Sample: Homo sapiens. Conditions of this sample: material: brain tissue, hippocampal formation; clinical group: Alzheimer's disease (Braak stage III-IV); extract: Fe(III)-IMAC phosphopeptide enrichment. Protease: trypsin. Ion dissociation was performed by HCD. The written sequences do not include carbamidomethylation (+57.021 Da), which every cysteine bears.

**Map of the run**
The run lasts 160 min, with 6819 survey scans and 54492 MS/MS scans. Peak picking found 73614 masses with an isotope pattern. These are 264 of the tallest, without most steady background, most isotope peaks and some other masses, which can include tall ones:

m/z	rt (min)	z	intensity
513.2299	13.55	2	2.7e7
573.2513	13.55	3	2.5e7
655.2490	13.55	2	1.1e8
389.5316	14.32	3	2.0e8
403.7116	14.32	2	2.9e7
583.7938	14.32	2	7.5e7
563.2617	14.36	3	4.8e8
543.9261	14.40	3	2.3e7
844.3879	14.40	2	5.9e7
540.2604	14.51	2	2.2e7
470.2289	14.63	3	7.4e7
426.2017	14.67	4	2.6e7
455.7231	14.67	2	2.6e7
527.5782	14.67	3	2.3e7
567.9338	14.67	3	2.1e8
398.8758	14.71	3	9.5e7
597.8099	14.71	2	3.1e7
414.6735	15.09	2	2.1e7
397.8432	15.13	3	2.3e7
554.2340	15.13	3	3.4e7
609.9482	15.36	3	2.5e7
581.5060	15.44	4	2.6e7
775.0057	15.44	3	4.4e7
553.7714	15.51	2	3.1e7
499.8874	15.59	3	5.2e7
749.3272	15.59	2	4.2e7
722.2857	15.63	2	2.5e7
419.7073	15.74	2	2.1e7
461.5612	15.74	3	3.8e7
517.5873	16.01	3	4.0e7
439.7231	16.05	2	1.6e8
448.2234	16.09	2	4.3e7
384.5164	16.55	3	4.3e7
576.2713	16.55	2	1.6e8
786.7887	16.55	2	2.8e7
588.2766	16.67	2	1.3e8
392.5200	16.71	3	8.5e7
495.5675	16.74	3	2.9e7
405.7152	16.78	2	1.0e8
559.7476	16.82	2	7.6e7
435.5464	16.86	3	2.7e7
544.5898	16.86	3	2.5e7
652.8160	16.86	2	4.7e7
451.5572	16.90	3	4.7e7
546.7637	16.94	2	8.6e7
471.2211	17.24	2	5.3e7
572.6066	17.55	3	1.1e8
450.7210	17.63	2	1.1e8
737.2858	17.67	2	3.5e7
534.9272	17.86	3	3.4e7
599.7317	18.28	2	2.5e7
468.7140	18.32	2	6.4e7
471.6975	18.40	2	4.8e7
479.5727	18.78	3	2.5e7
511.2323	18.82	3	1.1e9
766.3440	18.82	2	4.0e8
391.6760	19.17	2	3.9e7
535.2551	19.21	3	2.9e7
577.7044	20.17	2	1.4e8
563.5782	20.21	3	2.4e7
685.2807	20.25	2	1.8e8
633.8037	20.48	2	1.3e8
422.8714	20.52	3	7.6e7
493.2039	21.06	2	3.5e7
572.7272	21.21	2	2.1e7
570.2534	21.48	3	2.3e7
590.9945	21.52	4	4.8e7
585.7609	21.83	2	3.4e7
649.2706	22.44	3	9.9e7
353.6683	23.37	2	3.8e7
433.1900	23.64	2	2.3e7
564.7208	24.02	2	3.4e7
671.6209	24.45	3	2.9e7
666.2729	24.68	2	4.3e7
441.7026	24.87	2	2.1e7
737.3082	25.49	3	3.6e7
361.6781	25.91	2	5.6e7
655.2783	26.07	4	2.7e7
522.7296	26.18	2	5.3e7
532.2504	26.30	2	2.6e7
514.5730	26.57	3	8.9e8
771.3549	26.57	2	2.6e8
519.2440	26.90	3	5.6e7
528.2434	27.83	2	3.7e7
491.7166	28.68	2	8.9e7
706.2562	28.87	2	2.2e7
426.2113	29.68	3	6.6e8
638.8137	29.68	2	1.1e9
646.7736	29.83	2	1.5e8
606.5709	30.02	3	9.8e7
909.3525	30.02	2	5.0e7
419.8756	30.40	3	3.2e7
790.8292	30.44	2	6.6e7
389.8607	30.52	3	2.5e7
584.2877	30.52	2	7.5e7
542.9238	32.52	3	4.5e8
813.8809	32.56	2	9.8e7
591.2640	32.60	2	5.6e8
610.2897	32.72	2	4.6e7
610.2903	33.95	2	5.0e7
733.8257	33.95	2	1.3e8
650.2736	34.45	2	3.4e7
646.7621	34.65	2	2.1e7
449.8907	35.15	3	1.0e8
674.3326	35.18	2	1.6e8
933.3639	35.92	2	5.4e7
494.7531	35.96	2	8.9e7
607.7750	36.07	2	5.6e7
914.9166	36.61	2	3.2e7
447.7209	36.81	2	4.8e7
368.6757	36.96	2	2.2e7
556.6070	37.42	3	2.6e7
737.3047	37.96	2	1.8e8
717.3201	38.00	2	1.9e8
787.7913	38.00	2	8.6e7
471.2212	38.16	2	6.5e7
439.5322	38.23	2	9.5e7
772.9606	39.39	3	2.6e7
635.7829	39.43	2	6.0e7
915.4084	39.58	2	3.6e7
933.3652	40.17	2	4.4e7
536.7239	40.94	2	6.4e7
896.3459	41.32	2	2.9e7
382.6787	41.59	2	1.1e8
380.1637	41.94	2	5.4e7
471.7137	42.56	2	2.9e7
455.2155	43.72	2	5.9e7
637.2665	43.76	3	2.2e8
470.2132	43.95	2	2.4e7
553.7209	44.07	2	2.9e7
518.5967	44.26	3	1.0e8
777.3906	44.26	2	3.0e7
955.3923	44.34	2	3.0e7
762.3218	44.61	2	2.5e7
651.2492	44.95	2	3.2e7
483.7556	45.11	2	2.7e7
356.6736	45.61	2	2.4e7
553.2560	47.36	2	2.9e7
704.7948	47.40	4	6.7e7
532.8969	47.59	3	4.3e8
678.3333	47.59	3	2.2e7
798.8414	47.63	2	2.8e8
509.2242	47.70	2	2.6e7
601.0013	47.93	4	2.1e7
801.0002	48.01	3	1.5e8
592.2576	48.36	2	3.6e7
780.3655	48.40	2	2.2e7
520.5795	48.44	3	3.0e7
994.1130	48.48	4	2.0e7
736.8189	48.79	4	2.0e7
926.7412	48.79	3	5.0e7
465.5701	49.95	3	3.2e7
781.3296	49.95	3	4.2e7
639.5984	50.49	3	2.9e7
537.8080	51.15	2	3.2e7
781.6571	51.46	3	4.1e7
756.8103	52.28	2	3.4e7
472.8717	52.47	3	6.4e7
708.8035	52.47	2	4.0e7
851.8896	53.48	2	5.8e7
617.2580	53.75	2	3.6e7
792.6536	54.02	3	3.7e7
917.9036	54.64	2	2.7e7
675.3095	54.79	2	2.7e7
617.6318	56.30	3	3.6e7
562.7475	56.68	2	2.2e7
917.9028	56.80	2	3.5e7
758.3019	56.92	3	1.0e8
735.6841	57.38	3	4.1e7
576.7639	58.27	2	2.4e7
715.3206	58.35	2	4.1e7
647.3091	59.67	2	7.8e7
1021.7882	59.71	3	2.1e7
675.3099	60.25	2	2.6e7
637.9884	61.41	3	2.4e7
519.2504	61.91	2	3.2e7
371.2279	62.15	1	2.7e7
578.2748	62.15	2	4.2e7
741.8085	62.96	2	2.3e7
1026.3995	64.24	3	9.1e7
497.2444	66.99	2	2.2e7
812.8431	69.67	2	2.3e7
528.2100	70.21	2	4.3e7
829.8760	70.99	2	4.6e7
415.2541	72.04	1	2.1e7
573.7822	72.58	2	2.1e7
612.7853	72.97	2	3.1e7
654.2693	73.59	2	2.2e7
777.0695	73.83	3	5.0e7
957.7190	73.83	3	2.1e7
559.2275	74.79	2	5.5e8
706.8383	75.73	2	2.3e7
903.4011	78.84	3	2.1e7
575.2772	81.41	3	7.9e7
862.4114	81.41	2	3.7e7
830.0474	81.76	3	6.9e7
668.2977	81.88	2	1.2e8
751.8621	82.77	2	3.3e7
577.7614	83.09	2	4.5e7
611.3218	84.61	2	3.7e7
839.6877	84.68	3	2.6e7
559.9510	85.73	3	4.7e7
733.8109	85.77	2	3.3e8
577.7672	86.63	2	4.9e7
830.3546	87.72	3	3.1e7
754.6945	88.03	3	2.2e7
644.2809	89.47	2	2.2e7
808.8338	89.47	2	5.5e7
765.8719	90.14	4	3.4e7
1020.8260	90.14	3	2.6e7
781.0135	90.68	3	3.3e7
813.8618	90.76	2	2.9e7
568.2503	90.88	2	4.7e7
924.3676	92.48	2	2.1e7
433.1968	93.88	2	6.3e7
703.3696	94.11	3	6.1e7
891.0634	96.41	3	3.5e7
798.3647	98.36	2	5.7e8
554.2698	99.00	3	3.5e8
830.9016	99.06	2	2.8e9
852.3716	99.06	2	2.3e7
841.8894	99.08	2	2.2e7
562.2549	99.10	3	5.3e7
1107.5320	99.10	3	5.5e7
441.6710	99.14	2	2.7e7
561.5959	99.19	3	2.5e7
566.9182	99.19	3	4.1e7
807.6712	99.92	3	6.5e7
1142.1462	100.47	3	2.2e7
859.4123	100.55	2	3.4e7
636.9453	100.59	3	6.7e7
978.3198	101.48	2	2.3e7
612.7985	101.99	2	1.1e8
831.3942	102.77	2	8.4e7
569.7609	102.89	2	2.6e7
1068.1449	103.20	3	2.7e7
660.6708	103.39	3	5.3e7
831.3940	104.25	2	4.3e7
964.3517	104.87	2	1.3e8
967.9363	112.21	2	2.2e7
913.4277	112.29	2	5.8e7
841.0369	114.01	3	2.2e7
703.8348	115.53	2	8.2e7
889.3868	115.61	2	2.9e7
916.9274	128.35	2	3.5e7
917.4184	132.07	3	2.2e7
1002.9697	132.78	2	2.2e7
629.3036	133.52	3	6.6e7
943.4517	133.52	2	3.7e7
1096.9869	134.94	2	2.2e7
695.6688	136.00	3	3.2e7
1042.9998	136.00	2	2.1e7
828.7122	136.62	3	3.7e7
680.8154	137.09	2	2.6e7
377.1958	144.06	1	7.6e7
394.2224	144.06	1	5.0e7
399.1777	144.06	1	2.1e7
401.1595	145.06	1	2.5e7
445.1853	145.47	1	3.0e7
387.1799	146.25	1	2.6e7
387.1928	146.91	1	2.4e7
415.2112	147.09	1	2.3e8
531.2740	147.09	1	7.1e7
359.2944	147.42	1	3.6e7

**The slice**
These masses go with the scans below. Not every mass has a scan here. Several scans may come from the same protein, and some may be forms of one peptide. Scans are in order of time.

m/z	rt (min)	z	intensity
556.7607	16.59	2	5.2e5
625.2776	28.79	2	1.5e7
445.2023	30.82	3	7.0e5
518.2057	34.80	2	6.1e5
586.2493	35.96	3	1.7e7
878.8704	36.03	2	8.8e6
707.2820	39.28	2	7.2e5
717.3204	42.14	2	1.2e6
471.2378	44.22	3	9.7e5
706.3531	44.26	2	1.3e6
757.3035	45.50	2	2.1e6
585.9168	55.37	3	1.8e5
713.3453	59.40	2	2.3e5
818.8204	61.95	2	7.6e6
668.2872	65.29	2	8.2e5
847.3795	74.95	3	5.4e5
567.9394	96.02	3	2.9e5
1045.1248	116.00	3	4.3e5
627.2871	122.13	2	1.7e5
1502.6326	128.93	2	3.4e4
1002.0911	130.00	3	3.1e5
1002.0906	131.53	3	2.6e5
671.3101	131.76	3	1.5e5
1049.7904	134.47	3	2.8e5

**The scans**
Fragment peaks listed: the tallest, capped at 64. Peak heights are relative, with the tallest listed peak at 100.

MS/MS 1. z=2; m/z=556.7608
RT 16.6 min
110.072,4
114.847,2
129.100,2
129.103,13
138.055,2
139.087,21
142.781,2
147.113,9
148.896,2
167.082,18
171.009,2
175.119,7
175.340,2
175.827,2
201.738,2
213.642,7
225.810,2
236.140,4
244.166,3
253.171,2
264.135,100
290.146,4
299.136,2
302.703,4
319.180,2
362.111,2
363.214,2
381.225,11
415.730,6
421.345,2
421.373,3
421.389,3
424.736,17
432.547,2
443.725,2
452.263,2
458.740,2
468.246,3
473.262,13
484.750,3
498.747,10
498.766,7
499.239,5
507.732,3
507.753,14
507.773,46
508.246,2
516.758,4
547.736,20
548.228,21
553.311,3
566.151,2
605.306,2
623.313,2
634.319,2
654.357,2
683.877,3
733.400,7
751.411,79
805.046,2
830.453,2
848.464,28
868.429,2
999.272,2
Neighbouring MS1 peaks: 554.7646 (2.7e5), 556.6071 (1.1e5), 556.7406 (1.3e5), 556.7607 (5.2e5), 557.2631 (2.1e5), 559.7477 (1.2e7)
Rank 1: S[Phospho]PPPTTAPHK (confidence 99%)
From: Alpha-adducin (ADD1, P35611)
Peak labels: y1 147.113; y3 381.225; y4 452.263; y5 553.311; y6 654.357; y7 751.411; y8 848.464; y8^2 424.736; y9^2 473.262; b3 362.111; y1-18 129.103; y3-18 363.214; y7-18 733.400; y8-18 830.453; y8-18^2 415.730; b2-98 167.082; b3-98 264.135; b7-98 634.319; b9-98 868.429; prec-98^2 507.773; internal PPTTA 468.246; internal PTTAPH 605.306; imm H 110.072

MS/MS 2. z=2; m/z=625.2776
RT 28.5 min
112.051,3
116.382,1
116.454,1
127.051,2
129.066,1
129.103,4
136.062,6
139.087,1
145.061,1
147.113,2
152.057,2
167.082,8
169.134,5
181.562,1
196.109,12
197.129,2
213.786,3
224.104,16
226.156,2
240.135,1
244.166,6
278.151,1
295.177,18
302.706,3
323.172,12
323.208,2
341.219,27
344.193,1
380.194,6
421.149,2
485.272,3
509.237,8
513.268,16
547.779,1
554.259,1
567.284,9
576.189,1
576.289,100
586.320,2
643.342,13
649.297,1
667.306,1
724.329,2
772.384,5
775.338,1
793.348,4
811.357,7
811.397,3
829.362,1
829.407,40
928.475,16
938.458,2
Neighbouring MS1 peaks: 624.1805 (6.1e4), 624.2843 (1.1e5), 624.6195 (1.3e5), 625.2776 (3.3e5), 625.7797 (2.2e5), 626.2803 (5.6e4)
Rank 1: GS[Phospho]PVGEGTGSPPK (confidence 99%)
From: Alpha-adducin (ADD1, P35611)
Peak labels: y1 147.113; y2 244.166; y3 341.219; y5 485.272; y6 586.320; y7 643.342; y8 772.384; y9 829.407; y10 928.475; y11^2 513.268; b4 421.149; y1-18 129.103; y2-18 226.156; y3-18 323.208; y9-18 811.397; y12-98^2 547.779; b2-98 127.051; b3-98 224.104; b4-98 323.172; b5-98 380.194; b6-98 509.237; b8-98 667.306; b9-98 724.329; b10-98 811.357; prec-98^2 576.289; internal GS 145.061; internal PV-28 169.134; internal PV 197.129

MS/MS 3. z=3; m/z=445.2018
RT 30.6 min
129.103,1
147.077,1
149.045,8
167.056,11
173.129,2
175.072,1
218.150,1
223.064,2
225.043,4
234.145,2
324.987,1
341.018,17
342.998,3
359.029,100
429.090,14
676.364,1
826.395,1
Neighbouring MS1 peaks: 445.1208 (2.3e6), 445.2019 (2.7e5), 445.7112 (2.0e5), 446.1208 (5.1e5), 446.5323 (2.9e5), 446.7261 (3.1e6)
Rank 1: SSSIS[Phospho]SIDKDSK (confidence 20%); SSS[Phospho]ISSIDKDSK (confidence 15%); SSSISS[Phospho]IDKDSK (confidence 15%)
From: Syntaxin-binding protein 5-like (STXBP5L, Q9Y2K9), if the peptide is right
Peak labels (first sequence): y2 234.145; b2 175.072; y1-18 129.103; a2 147.077

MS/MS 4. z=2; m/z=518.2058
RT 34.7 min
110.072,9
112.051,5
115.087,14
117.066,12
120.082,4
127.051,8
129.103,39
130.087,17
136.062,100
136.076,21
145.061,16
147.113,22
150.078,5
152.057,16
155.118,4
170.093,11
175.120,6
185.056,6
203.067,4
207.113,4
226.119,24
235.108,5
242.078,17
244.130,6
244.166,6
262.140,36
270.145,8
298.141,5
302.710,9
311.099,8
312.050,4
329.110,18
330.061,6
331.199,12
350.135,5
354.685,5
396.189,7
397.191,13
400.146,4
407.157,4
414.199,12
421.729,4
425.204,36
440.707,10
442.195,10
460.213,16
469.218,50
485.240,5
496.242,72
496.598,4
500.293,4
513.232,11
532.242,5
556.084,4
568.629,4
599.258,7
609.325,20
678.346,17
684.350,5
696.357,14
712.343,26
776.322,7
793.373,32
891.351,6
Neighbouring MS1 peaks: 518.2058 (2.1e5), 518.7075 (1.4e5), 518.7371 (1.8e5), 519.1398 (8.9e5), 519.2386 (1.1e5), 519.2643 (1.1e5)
Rank 1: GSDS[Phospho]IAYDK (confidence 98%)
From: Alpha-adducin (ADD1, P35611)
Peak labels: y1 147.113; y2 262.140; y3 425.204; y4 496.242; y5 609.325; y6 776.322; y7 891.351; b2 145.061; y1-18 129.103; y1-17 130.087; y2-18 244.130; y6-98 678.346; y7-98 793.373; y7-98^2 397.191; y8-98^2 440.707; b2-18 127.051; b3-18 242.078; b4-98 329.110; b5-98 442.195; b6-98 513.232; a2 117.066; prec-98^2 469.218; internal SD-18 185.056; internal SD 203.067; internal AY-28 207.113; internal AY 235.108; internal AYD 350.135; imm Y 136.076

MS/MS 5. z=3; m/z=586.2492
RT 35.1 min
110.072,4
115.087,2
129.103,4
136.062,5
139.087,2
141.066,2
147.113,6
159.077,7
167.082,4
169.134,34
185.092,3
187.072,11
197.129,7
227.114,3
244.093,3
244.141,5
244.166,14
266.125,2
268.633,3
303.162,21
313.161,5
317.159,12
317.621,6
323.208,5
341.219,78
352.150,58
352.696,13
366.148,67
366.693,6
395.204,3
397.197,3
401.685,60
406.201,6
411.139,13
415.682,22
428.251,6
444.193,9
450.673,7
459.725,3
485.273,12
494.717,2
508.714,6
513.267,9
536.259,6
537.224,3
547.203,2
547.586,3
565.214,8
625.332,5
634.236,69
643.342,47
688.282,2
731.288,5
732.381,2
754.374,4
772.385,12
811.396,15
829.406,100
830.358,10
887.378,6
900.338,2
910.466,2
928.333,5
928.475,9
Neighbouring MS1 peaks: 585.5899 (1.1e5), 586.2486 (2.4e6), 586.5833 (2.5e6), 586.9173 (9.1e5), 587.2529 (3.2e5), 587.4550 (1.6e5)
Against scan 2, this peptide measures about 507.19 Da heavier. The peaks in common include scan 2's y2, y3, y5, y7, y8, y9, y10 and y11^2. Shifted by that mass: that scan's b4 to 928.333 (b8 here).
Rank 1: SRS[Phospho]PGS[Phospho]PVGEGTGSPPK (confidence 95%)
From: Alpha-adducin (ADD1, P35611)
Peak labels: y1 147.113; y2 244.166; y3 341.219; y4 428.251; y5 485.273; y7 643.342; y8 772.385; y9 829.406; y10 928.475; y11^2 513.267; b2 244.141; b3 411.139; b5 565.214; b8 928.333; y1-18 129.103; y3-18 323.208; y7-18 625.332; y8-18 754.374; y9-18 811.396; y9-18^2 406.201; y10-18 910.466; b2-17 227.114; b3-98 313.161; b5-18 547.203; b6-98 634.236; b6-98^2 317.621; b7-98 731.288; b7-98^2 366.148; b8-98 830.358; b8-98^2 415.682; b9-98 887.378; b9-98^2 444.193; b10-98^2 508.714; b11-98^2 537.224; a8 900.338; internal GT-18 141.066; internal GT 159.077; internal SP-18 167.082; internal PV-28 169.134; internal SP 185.092; internal GE 187.072; internal PV 197.129; internal GEG 244.093

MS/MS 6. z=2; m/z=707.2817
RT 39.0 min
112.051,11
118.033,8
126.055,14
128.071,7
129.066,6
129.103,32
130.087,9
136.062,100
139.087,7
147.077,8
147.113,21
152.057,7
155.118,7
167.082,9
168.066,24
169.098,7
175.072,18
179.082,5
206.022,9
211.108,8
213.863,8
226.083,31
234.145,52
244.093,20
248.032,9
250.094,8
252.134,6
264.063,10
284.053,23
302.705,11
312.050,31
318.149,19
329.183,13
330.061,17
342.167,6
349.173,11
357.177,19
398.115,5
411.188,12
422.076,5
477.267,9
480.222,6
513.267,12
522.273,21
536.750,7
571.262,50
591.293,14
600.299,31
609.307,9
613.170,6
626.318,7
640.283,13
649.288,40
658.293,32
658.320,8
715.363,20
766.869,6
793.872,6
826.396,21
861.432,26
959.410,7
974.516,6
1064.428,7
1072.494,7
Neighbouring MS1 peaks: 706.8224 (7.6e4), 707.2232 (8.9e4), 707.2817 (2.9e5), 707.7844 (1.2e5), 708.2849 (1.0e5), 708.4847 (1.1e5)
Rank 1: SSS[Phospho]ISS[Phospho]IDKDSK (confidence 60%); SSS[Phospho]IS[Phospho]SIDKDSK (confidence 40%)
From: Syntaxin-binding protein 5-like (STXBP5L, Q9Y2K9)
Peak labels (first sequence): y1 147.113; y2 234.145; y3 349.173; y4 477.267; y8 959.410; y9 1072.494; y9^2 536.750; b2 175.072; y1-18 129.103; y1-17 130.087; y8-98 861.432; y9-98 974.516; y10-98^2 571.262; b3-98 244.093; b4-98 357.177; a2 147.077; prec-98^2 658.293

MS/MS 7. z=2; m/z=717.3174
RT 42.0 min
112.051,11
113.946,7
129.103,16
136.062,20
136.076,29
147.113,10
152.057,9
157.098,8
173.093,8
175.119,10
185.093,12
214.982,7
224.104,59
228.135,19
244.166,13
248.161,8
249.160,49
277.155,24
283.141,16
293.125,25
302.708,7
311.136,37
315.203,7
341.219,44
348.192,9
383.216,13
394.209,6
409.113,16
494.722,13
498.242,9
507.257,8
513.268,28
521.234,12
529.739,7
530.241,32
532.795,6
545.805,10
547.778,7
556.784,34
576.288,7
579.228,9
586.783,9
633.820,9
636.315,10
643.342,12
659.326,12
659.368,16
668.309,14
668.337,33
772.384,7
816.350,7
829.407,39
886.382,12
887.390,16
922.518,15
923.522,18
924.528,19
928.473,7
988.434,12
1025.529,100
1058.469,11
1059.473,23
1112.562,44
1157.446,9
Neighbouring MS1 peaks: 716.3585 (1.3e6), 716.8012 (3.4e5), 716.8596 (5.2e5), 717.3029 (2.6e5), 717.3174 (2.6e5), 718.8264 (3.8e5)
Relative to scan 2, this peptide measures about 184.08 Da heavier. The peaks in common include scan 2's y1, y2, y3, y7, y8, y9, y10 and y11^2.
Rank 1: SPGS[Phospho]PVGEGTGSPPK (confidence 65%); S[Phospho]PGSPVGEGTGSPPK (confidence 35%)
From: Alpha-adducin (ADD1, P35611)
Peak labels (first sequence): y1 147.113; y2 244.166; y3 341.219; y7 643.342; y8 772.384; y9 829.407; y10 928.473; y11 1025.529; y11^2 513.268; b2 185.093; b4 409.113; y1-18 129.103; y12-98^2 547.778; y13-98^2 576.288; b3-18 224.104; b4-98 311.136; b6-98 507.257; a2 157.098; prec-98^2 668.337

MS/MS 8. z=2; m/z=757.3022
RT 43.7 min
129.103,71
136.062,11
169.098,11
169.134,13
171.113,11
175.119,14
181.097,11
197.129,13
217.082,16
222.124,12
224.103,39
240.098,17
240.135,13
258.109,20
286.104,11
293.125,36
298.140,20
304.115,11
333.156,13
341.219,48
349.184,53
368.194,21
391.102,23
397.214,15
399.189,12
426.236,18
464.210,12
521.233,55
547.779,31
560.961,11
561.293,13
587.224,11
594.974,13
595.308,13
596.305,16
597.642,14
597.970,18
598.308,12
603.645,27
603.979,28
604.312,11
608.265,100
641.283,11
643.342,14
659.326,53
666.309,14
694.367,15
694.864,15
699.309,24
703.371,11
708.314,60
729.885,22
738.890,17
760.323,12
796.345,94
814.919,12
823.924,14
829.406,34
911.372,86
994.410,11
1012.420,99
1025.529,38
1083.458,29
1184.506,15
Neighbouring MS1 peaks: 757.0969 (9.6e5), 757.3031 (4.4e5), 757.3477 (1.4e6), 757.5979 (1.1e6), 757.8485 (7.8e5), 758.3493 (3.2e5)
Compared with scan 5, the neutral mass is about 243.14 Da lighter. Shared peaks include scan 5's y3, y7 and y9.
Rank 1: S[Phospho]PGS[Phospho]PVGEGTGSPPK (confidence 90%)
From: Alpha-adducin (ADD1, P35611)
Peak labels: y3 341.219; y7 643.342; y9 829.406; y11 1025.529; y1-18 129.103; y12-98^2 547.779; b3-98 224.103; b4-98 391.102; b6-98 587.224; prec-98^2 708.314

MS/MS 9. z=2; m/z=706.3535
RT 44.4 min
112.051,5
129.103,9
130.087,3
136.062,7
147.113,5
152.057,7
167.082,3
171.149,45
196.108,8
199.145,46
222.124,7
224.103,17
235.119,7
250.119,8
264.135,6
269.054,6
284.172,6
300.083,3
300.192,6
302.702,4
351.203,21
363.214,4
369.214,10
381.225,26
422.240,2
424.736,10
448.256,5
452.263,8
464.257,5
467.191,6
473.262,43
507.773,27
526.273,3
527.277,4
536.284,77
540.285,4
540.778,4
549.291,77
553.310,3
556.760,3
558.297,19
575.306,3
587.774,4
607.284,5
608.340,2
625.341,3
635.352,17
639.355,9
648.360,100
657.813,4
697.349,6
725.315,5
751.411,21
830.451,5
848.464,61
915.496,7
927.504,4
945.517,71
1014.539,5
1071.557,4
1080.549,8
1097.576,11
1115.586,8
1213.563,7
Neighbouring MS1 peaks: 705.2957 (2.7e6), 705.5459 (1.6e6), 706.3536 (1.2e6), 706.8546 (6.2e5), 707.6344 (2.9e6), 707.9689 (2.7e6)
Compared with scan 1, this peptide measures about 299.19 Da heavier. Shared peaks include scan 1's y1, y3, y4, y5, y7, y8, y8^2 and y9^2.
Rank 1: VVTS[Phospho]PPPTTAPHK (confidence 99%)
From: Alpha-adducin (ADD1, P35611)
Peak labels: y1 147.113; y2 284.172; y3 381.225; y4 452.263; y5 553.310; y7 751.411; y8 848.464; y8^2 424.736; y9 945.517; y9^2 473.262; y10^2 556.760; y11 1213.563; y11^2 607.284; b2 199.145; b3 300.192; b4 467.191; y1-18 129.103; y1-17 130.087; y3-18 363.214; y5-17 536.284; y8-18 830.451; y9-18 927.504; y9-18^2 464.257; y10-98 1014.539; y10-98^2 507.773; y11-98 1115.586; y11-98^2 558.297; b4-98 369.214; a2 171.149; prec-18^2 697.349; internal PH 235.119; internal TS[Phospho] 269.054

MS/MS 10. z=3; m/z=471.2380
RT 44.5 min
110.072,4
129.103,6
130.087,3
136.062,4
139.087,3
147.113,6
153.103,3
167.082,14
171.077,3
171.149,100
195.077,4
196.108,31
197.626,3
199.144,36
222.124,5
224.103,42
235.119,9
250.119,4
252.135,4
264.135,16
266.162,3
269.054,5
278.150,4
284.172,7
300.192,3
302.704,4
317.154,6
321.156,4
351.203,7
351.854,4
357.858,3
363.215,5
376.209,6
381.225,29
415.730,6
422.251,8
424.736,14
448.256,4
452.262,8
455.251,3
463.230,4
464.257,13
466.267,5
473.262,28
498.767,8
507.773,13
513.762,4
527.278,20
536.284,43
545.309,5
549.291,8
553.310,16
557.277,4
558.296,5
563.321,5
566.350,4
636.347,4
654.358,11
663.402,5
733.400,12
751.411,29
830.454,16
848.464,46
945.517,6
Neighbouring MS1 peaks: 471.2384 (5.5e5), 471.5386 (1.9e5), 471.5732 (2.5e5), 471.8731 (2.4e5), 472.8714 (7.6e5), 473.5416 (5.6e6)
Same neutral mass as scan 9, at another charge and at about the same time. Recurring here: scan 9's y3, y4, y5, y7, y8, y8^2, y9 and y9^2.
Rank 1: VVTS[Phospho]PPPTTAPHK (confidence 99%)
From: Alpha-adducin (ADD1, P35611)
Peak labels: y1 147.113; y2 284.172; y3 381.225; y4 452.262; y5 553.310; y6 654.358; y7 751.411; y7^2 376.209; y8 848.464; y8^2 424.736; y9 945.517; y9^2 473.262; b2 199.144; b3 300.192; y1-18 129.103; y1-17 130.087; y2-18 266.162; y3-18 363.215; y5-17 536.284; y6-18 636.347; y7-18 733.400; y8-18 830.454; y8-18^2 415.730; y9-18^2 464.257; y10-98^2 507.773; y11-98^2 558.296; b5-98 466.267; b6-98 563.321; a2 171.149; internal PH 235.119; internal TS[Phospho] 269.054; imm H 110.072

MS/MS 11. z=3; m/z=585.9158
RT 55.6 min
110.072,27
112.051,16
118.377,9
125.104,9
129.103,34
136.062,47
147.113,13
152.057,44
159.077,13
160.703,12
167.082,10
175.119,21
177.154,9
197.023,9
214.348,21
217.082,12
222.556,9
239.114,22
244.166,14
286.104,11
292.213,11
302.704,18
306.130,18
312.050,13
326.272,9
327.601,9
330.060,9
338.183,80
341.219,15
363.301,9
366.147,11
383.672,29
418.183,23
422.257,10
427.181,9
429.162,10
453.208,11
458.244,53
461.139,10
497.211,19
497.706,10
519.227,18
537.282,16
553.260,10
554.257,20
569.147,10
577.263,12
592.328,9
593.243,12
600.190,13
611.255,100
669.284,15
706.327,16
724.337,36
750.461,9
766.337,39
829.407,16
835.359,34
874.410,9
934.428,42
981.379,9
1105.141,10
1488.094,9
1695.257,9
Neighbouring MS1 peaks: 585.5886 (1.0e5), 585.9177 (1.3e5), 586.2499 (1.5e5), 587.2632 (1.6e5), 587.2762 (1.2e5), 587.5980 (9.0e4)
Rank 1: HTSGNNLVS[Phospho]PDTDYR (confidence 99%)
From: Serine-rich coiled-coil domain-containing protein 2 (CCSER2, Q9H7U1)
Peak labels: y1 175.119; y2 338.183; y3 453.208; y4 554.257; y5 669.284; y6 766.337; y6^2 383.672; b2 239.114; b5 497.211; b6 611.255; b6^2 306.130; b7 724.337; y7-98 835.359; y7-98^2 418.183; y8-98 934.428; b6-18 593.243; b7-18 706.327; prec-98^3 553.260; internal DT 217.082; internal PDTD 429.162; imm H 110.072

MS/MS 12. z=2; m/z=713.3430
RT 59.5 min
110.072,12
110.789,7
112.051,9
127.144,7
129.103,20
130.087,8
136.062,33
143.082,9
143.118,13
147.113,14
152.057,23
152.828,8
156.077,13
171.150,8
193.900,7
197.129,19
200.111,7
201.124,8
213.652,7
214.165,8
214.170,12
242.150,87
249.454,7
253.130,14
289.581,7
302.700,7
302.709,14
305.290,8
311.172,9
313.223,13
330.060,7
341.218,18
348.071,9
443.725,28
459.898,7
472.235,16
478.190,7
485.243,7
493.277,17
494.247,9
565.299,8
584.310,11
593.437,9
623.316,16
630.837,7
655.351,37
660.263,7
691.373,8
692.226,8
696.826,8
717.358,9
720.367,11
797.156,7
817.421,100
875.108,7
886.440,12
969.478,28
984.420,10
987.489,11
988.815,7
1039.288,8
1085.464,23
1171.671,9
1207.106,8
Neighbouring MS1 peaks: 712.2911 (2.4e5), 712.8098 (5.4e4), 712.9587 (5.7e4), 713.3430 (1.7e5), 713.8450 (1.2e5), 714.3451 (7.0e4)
Rank 1: AAVVTS[Phospho]PPPTTAPH (confidence 99%)
From: Alpha-adducin (ADD1, P35611)
Peak labels: y1 156.077; y2 253.130; y6 623.316; y7 720.367; y8 817.421; y9 984.420; y10 1085.464; b2 143.082; b3 242.150; b4 341.218; y9-98 886.440; y9-98^2 443.725; y10-98 987.489; y10-98^2 494.247; a4 313.223; internal VT 201.124; internal PPPTTA 565.299; imm H 110.072

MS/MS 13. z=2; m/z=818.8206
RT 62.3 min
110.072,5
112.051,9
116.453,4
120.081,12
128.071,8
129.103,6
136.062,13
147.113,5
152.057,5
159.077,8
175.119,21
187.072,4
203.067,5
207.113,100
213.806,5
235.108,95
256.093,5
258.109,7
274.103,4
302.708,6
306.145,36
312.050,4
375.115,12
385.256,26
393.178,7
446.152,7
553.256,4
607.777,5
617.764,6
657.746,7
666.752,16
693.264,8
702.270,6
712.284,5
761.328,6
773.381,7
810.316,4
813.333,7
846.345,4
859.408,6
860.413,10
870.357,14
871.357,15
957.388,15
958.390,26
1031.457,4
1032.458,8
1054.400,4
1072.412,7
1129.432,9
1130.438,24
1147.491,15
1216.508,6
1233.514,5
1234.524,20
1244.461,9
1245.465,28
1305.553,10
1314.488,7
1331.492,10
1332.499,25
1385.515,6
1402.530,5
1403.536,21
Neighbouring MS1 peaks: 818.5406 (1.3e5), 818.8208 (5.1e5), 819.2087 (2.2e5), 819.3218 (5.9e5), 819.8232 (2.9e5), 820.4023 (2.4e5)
Rank 1: SFASDGDSGTCS[Phospho]PLR (confidence 98%)
From: Alpha-adducin (ADD1, P35611)
Peak labels: y1 175.119; y3 385.256; y5 712.284; y6 813.333; y7 870.357; y8 957.388; y9 1072.412; y10 1129.432; y11 1244.461; y12 1331.492; y13 1402.530; b2 235.108; b3 306.145; b4 393.178; y8-98 859.408; y9-18 1054.400; y10-98 1031.457; y12-98 1233.514; y13-17 1385.515; a2 207.113; internal AS 159.077; internal SD 203.067; internal ASD-18 256.093; internal ASD 274.103; internal SDGD 375.115; imm F 120.081; y7+i 871.357

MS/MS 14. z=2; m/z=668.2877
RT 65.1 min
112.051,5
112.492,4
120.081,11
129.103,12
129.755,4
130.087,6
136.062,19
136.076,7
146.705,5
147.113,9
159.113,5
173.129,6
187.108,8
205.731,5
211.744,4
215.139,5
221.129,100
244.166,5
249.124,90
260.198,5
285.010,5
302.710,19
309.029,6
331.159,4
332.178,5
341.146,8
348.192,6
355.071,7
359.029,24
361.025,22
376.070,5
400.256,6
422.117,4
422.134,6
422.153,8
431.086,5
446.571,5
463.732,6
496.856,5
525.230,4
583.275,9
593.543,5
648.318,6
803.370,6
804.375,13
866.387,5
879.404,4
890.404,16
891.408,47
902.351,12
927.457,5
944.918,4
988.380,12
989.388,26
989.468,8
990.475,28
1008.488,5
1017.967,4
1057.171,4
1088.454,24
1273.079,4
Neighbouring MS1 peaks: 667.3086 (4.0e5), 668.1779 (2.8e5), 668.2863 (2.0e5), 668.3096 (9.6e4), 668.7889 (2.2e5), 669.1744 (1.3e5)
Rank 1: TFVSGACDAS[Phospho]IK (confidence 95%)
From: Guanine nucleotide-binding protein G(I)/G(S)/G(T) subunit beta-2 (GNB2, P62879)
Peak labels: y1 147.113; y2 260.198; y9 988.380; b2 249.124; b3 348.192; y1-18 129.103; y1-17 130.087; y4-98 400.256; y8-98 803.370; y9-98 890.404; y10-98 989.468; a2 221.129; imm F 120.081

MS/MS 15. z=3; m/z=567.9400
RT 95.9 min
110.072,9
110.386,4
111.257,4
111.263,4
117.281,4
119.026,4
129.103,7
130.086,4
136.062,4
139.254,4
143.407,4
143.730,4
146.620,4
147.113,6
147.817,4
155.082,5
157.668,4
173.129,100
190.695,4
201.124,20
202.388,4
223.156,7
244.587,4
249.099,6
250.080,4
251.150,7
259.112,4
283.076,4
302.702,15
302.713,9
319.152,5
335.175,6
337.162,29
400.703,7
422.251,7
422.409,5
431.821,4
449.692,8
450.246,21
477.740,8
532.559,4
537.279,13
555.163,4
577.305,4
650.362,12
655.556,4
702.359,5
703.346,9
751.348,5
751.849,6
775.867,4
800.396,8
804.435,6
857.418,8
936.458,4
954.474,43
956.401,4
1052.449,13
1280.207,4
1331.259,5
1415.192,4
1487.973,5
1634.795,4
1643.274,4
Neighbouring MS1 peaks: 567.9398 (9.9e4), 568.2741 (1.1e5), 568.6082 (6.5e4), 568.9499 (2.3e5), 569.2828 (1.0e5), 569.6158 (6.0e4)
Rank 1: SLAQHIPGPGS[Phospho]IEGMK (confidence 99%)
From: Syntaxin-binding protein 5-like (STXBP5L, Q9Y2K9)
Peak labels: y1 147.113; y3 335.175; y5 577.305; y8^2 449.692; y10 1052.449; y14^2 751.348; b2 201.124; b5 537.279; b6 650.362; b8 804.435; y1-18 129.103; y1-17 130.086; y7-98 703.346; y8-98 800.396; y8-98^2 400.703; y9-98 857.418; y10-98 954.474; y10-98^2 477.740; y14-98^2 702.359; a2 173.129; internal PG 155.082; internal HI-28 223.156; internal HI 251.150; internal AQH 337.162; internal LAQH 450.246; imm H 110.072; y14^2+i 751.849

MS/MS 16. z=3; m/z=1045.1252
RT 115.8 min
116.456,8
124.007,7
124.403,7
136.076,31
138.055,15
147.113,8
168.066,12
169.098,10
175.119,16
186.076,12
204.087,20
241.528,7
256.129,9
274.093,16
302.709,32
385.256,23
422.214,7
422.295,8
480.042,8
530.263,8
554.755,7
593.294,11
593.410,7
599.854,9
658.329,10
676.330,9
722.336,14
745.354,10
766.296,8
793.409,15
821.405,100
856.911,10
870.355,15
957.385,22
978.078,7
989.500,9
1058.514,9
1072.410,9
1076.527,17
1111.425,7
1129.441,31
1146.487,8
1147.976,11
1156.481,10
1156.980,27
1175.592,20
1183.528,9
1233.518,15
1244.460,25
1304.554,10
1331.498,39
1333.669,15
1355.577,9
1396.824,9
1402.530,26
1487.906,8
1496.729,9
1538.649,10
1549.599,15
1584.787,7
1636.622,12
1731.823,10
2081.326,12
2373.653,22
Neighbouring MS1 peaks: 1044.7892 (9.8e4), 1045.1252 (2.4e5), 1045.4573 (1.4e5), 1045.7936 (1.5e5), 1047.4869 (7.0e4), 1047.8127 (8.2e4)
Rank 1: KYSDVEVPASVTGYSFASDGDSGTCS[Phospho]PLR at M+1 (confidence 90%); KYSDVEVPASVTGYSFASDGDSGT[Phospho]CSPLR at M+1 (confidence 5%)
From: Alpha-adducin (ADD1, P35611)
Peak labels (first sequence): y1 175.119; y3 385.256; y7 870.355; y8 957.385; y9 1072.410; y10 1129.441; y11 1244.460; y12 1331.498; y13 1402.530; y14 1549.599; y15 1636.622; y22^2 1156.481; b5 593.294; b6 722.336; b7 821.405; b9 989.500; b10 1076.527; b11 1175.592; b13 1333.669; b14 1496.729; y10-18 1111.425; y11-98 1146.487; y12-98 1233.518; y13-98 1304.554; y14-18^2 766.296; y15-98 1538.649; y22-17^2 1147.976; b10-18 1058.514; b13-18^2 658.329; b16-18^2 856.911; a7 793.409; internal PA 169.098; internal PAS 256.129; imm Y 136.076; y22^2+i 1156.980

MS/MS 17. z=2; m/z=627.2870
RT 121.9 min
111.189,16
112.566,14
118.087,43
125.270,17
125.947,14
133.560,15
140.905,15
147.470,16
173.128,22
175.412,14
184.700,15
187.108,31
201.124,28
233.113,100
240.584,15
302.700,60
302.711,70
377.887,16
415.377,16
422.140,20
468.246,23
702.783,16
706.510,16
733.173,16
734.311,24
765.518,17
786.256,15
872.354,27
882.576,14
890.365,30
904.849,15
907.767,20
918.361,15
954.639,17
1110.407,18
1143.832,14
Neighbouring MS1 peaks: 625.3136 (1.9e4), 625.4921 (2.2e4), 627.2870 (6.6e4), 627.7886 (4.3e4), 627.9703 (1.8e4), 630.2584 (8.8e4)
Rank 1: TPSLS[Phospho]PASSLDV (confidence 70%); T[Phospho]PSLSPASSLDV (confidence 10%); TPS[Phospho]LSPASSLDV (confidence 5%)
From: Echinoderm microtubule-associated protein-like 3 (EML3, Q32P44)
Peak labels (first sequence): y1 118.087; y2 233.113; b7 734.311; b5-98 468.246; b9-18 890.365

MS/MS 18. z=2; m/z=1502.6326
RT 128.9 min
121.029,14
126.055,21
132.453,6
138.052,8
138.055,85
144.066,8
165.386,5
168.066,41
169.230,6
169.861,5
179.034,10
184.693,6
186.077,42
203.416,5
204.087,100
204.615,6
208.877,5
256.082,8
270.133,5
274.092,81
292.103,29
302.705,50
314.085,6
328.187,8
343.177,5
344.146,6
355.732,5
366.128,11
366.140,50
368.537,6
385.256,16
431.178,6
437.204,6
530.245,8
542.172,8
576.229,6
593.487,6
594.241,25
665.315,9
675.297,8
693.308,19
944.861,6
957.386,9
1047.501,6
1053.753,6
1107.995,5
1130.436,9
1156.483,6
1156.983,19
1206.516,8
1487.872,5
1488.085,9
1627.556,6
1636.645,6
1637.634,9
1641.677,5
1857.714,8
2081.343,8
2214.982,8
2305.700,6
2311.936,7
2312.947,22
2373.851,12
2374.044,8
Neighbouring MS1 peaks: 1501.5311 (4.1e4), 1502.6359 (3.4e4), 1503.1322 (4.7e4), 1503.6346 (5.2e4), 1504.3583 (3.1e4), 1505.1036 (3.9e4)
Rank 1: YSDVEVPASVTGYSFASDGDSGTCS[Phospho]PLR (confidence 75%); YSDVEVPASVTGYSFASDGDSGT[Phospho]CSPLR (confidence 5%); YSDVEVPASVTGYSFASDGDS[Phospho]GTCSPLR (confidence 5%)
From: Alpha-adducin (ADD1, P35611)
Peak labels (first sequence): y3 385.256; y8 957.386; y15 1636.645; y22 2311.936; y22^2 1156.483; b3 366.128; b5 594.241; b6 693.308; b10 1047.501; b5-18 576.229; b6-18 675.297; a6 665.315; y15+i 1637.634

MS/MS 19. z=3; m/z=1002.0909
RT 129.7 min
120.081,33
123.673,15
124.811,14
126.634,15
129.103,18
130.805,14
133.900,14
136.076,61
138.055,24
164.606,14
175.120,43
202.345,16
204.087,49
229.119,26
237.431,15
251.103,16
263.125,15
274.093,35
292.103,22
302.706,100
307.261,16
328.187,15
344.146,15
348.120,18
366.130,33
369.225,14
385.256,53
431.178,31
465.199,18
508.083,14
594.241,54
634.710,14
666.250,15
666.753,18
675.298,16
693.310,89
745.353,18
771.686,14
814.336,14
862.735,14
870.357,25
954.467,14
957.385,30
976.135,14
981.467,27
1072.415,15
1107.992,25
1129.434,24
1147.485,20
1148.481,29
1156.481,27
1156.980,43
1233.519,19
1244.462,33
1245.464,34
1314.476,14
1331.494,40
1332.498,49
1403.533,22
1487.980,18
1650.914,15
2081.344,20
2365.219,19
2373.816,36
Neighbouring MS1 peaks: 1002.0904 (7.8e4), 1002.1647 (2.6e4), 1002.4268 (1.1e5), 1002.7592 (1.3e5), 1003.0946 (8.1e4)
Compared with scan 13, the neutral mass is about 1367.62 Da heavier. Shared peaks include scan 13's y1, y3, y7, y8, y9, y10, y11 and y12.
Rank 1: YSDVEVPASVTGYSFASDGDSGTCS[Phospho]PLR (confidence 80%); YSDVEVPASVTGYSFASDGDSGT[Phospho]CSPLR (confidence 5%)
From: Alpha-adducin (ADD1, P35611)
Peak labels (first sequence): y1 175.120; y3 385.256; y7 870.357; y8 957.385; y9 1072.415; y10 1129.434; y11 1244.462; y12 1331.494; y12^2 666.250; y22^2 1156.481; b2 251.103; b3 366.130; b4 465.199; b5 594.241; b6 693.310; y12-98 1233.519; y12-17 1314.476; y22-18^2 1147.485; b3-18 348.120; b6-18 675.298; internal VE 229.119; internal VEV 328.187; internal DVE 344.146; internal SDVE 431.178; imm F 120.081; imm Y 136.076; y12^2+i 666.753; y22^2+i 1156.980; y11+i 1245.464; y12+i 1332.498

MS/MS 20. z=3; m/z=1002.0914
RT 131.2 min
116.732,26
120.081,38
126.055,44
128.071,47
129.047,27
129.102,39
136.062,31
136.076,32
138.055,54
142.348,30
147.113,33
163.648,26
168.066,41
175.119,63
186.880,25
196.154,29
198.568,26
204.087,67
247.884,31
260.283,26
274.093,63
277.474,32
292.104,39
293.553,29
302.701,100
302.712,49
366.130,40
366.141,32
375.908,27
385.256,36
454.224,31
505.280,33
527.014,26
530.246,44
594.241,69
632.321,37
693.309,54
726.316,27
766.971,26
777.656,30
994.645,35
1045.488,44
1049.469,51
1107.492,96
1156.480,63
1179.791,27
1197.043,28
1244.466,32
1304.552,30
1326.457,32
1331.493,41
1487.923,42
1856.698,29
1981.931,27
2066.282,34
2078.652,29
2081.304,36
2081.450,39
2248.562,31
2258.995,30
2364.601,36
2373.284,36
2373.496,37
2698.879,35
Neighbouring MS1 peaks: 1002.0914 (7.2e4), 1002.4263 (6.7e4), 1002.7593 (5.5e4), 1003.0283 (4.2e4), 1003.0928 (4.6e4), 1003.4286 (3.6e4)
Rank 1: YSDVEVPASVTGYSFAS[Phospho]DGDSGTCSPLR (confidence 45%); YSDVEVPASVTGYSFASDGDS[Phospho]GTCSPLR (confidence 35%); YSDVEVPASVTGYSFASDGDSGT[Phospho]CSPLR (confidence 5%)
From: Alpha-adducin (ADD1, P35611)
Peak labels (first sequence): y1 175.119; y3 385.256; y5 632.321; y10 1049.469; y12 1331.493; y22^2 1156.480; b3 366.130; b5 594.241; b6 693.309; y13-98 1304.552; y14-98^2 726.316; y22-98^2 1107.492; imm F 120.081; imm Y 136.076

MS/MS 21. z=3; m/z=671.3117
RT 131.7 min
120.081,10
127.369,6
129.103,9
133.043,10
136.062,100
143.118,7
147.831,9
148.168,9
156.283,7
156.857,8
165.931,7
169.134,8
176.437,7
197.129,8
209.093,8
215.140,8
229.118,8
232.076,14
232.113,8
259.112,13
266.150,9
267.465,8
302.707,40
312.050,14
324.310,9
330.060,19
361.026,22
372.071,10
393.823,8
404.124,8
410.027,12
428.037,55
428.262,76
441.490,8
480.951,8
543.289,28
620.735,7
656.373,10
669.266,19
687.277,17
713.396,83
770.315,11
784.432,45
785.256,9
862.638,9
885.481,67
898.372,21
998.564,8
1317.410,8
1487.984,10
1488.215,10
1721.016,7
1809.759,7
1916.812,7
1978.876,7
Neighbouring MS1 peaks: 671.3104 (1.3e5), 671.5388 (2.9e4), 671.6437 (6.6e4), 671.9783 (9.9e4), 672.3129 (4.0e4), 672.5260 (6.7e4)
Rank 1: ACGDS[Phospho]TLTQITAGLDPVGR (confidence 70%); ACGDST[Phospho]LTQITAGLDPVGR (confidence 25%)
From: Guanine nucleotide-binding protein G(I)/G(S)/G(T) subunit beta-2 (GNB2, P62879)
Peak labels (first sequence): y4 428.262; y5 543.289; y6 656.373; y7 713.396; y8 784.432; y9 885.481; y10 998.564; b2 232.076; b4 404.124; b7 785.256; b7-98 687.277; imm C(cam) 133.043

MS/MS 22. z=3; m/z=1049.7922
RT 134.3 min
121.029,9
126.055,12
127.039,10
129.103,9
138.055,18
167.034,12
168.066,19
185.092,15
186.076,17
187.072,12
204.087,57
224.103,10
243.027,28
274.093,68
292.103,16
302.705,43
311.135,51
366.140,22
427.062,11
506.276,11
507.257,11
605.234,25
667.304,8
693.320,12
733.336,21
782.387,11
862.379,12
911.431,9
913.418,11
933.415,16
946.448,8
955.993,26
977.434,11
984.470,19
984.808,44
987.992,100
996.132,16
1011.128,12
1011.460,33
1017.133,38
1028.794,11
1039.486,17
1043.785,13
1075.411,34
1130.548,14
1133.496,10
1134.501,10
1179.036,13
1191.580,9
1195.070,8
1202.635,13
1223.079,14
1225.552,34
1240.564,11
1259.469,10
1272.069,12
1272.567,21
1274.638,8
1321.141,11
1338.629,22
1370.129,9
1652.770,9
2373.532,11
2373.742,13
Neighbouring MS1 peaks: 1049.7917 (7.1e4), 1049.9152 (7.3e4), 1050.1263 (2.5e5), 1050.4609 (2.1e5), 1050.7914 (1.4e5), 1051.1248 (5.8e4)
Rank 1: SPGS[Phospho]PVGEGTGS[Phospho]PPKWQIGEQEFEALM[Oxidation]R (confidence 60%); S[Phospho]PGSPVGEGTGS[Phospho]PPKWQIGEQEFEALM[Oxidation]R (confidence 15%); SPGS[Phospho]PVGEGT[Phospho]GSPPKWQIGEQEFEALM[Oxidation]R (confidence 10%)
From: Alpha-adducin (ADD1, P35611)
Peak labels (first sequence): y4 506.276; y6 782.387; y7 911.431; y8 1039.486; y10 1225.552; y11 1338.629; y13 1652.770; y16^2 987.992; y20^2 1179.036; y22^2 1272.069; y24^2 1370.129; b2 185.092; b6 605.234; y11-64 1274.638; y16-64^2 955.993; y22-98^2 1223.079; y24-98^2 1321.141; b3-18 224.103; b4-98 311.135; b6-98 507.257; b8-98 693.320; b12-98 1075.411; b22-98^2 1134.501; b24-98^2 1272.567; prec-98^3 1017.133; prec-18^3 1043.785; internal GE 187.072

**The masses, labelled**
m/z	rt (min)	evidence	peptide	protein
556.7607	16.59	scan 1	S[Phospho]PPPTTAPHK	ADD1
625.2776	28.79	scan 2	GS[Phospho]PVGEGTGSPPK	ADD1
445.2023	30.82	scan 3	SSSIS[Phospho]SIDKDSK (only a guess)	STXBP5L, if the peptide is right
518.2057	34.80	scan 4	GSDS[Phospho]IAYDK	ADD1
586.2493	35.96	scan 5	SRS[Phospho]PGS[Phospho]PVGEGTGSPPK	ADD1
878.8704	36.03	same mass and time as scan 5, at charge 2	SRS[Phospho]PGS[Phospho]PVGEGTGSPPK	ADD1
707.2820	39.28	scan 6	SSS[Phospho]ISS[Phospho]IDKDSK (site uncertain)	STXBP5L
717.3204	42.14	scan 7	SPGS[Phospho]PVGEGTGSPPK (site uncertain)	ADD1
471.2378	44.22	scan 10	VVTS[Phospho]PPPTTAPHK	ADD1
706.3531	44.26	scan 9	VVTS[Phospho]PPPTTAPHK	ADD1
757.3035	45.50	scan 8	S[Phospho]PGS[Phospho]PVGEGTGSPPK	ADD1
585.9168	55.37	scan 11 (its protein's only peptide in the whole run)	HTSGNNLVS[Phospho]PDTDYR	CCSER2 (rests on one peptide)
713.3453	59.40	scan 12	AAVVTS[Phospho]PPPTTAPH	ADD1
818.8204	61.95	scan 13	SFASDGDSGTCS[Phospho]PLR	ADD1
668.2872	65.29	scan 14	TFVSGACDAS[Phospho]IK	GNB2
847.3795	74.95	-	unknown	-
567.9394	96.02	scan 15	SLAQHIPGPGS[Phospho]IEGMK	STXBP5L
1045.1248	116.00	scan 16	KYSDVEVPASVTGYSFASDGDSGTCS[Phospho]PLR at M+1 (site uncertain)	ADD1
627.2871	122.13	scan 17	TPSLS[Phospho]PASSLDV (site uncertain)	EML3
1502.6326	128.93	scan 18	YSDVEVPASVTGYSFASDGDSGTCS[Phospho]PLR (site uncertain)	ADD1
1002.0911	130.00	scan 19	YSDVEVPASVTGYSFASDGDSGTCS[Phospho]PLR (site uncertain)	ADD1
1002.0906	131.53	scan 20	YSDVEVPASVTGYSFAS[Phospho]DGDSGTCSPLR (site uncertain)	ADD1
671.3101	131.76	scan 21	ACGDS[Phospho]TLTQITAGLDPVGR (site uncertain)	GNB2
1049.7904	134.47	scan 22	SPGS[Phospho]PVGEGTGS[Phospho]PPKWQIGEQEFEALM[Oxidation]R (site uncertain)	ADD1

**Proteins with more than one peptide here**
- Scans 1, 2, 4, 5, 7, 8, 9, 10, 12, 13, 16, 18, 19, 20 and 22: 11 peptides of Alpha-adducin (ADD1, P35611). These scans cover residues 7-21, 132-140, 353-382 and 406-434 of its 737 residues.
- Scans 6 and 15: 2 peptides of Syntaxin-binding protein 5-like (STXBP5L, Q9Y2K9). These scans cover residues 818-829 and 1111-1126 of its 1186 residues. Scan 3 may belong here too.
- Scans 14 and 21: 2 peptides of Guanine nucleotide-binding protein G(I)/G(S)/G(T) subunit beta-2 (GNB2, P62879). These scans cover residues 24-42 and 198-209 of its 340 residues.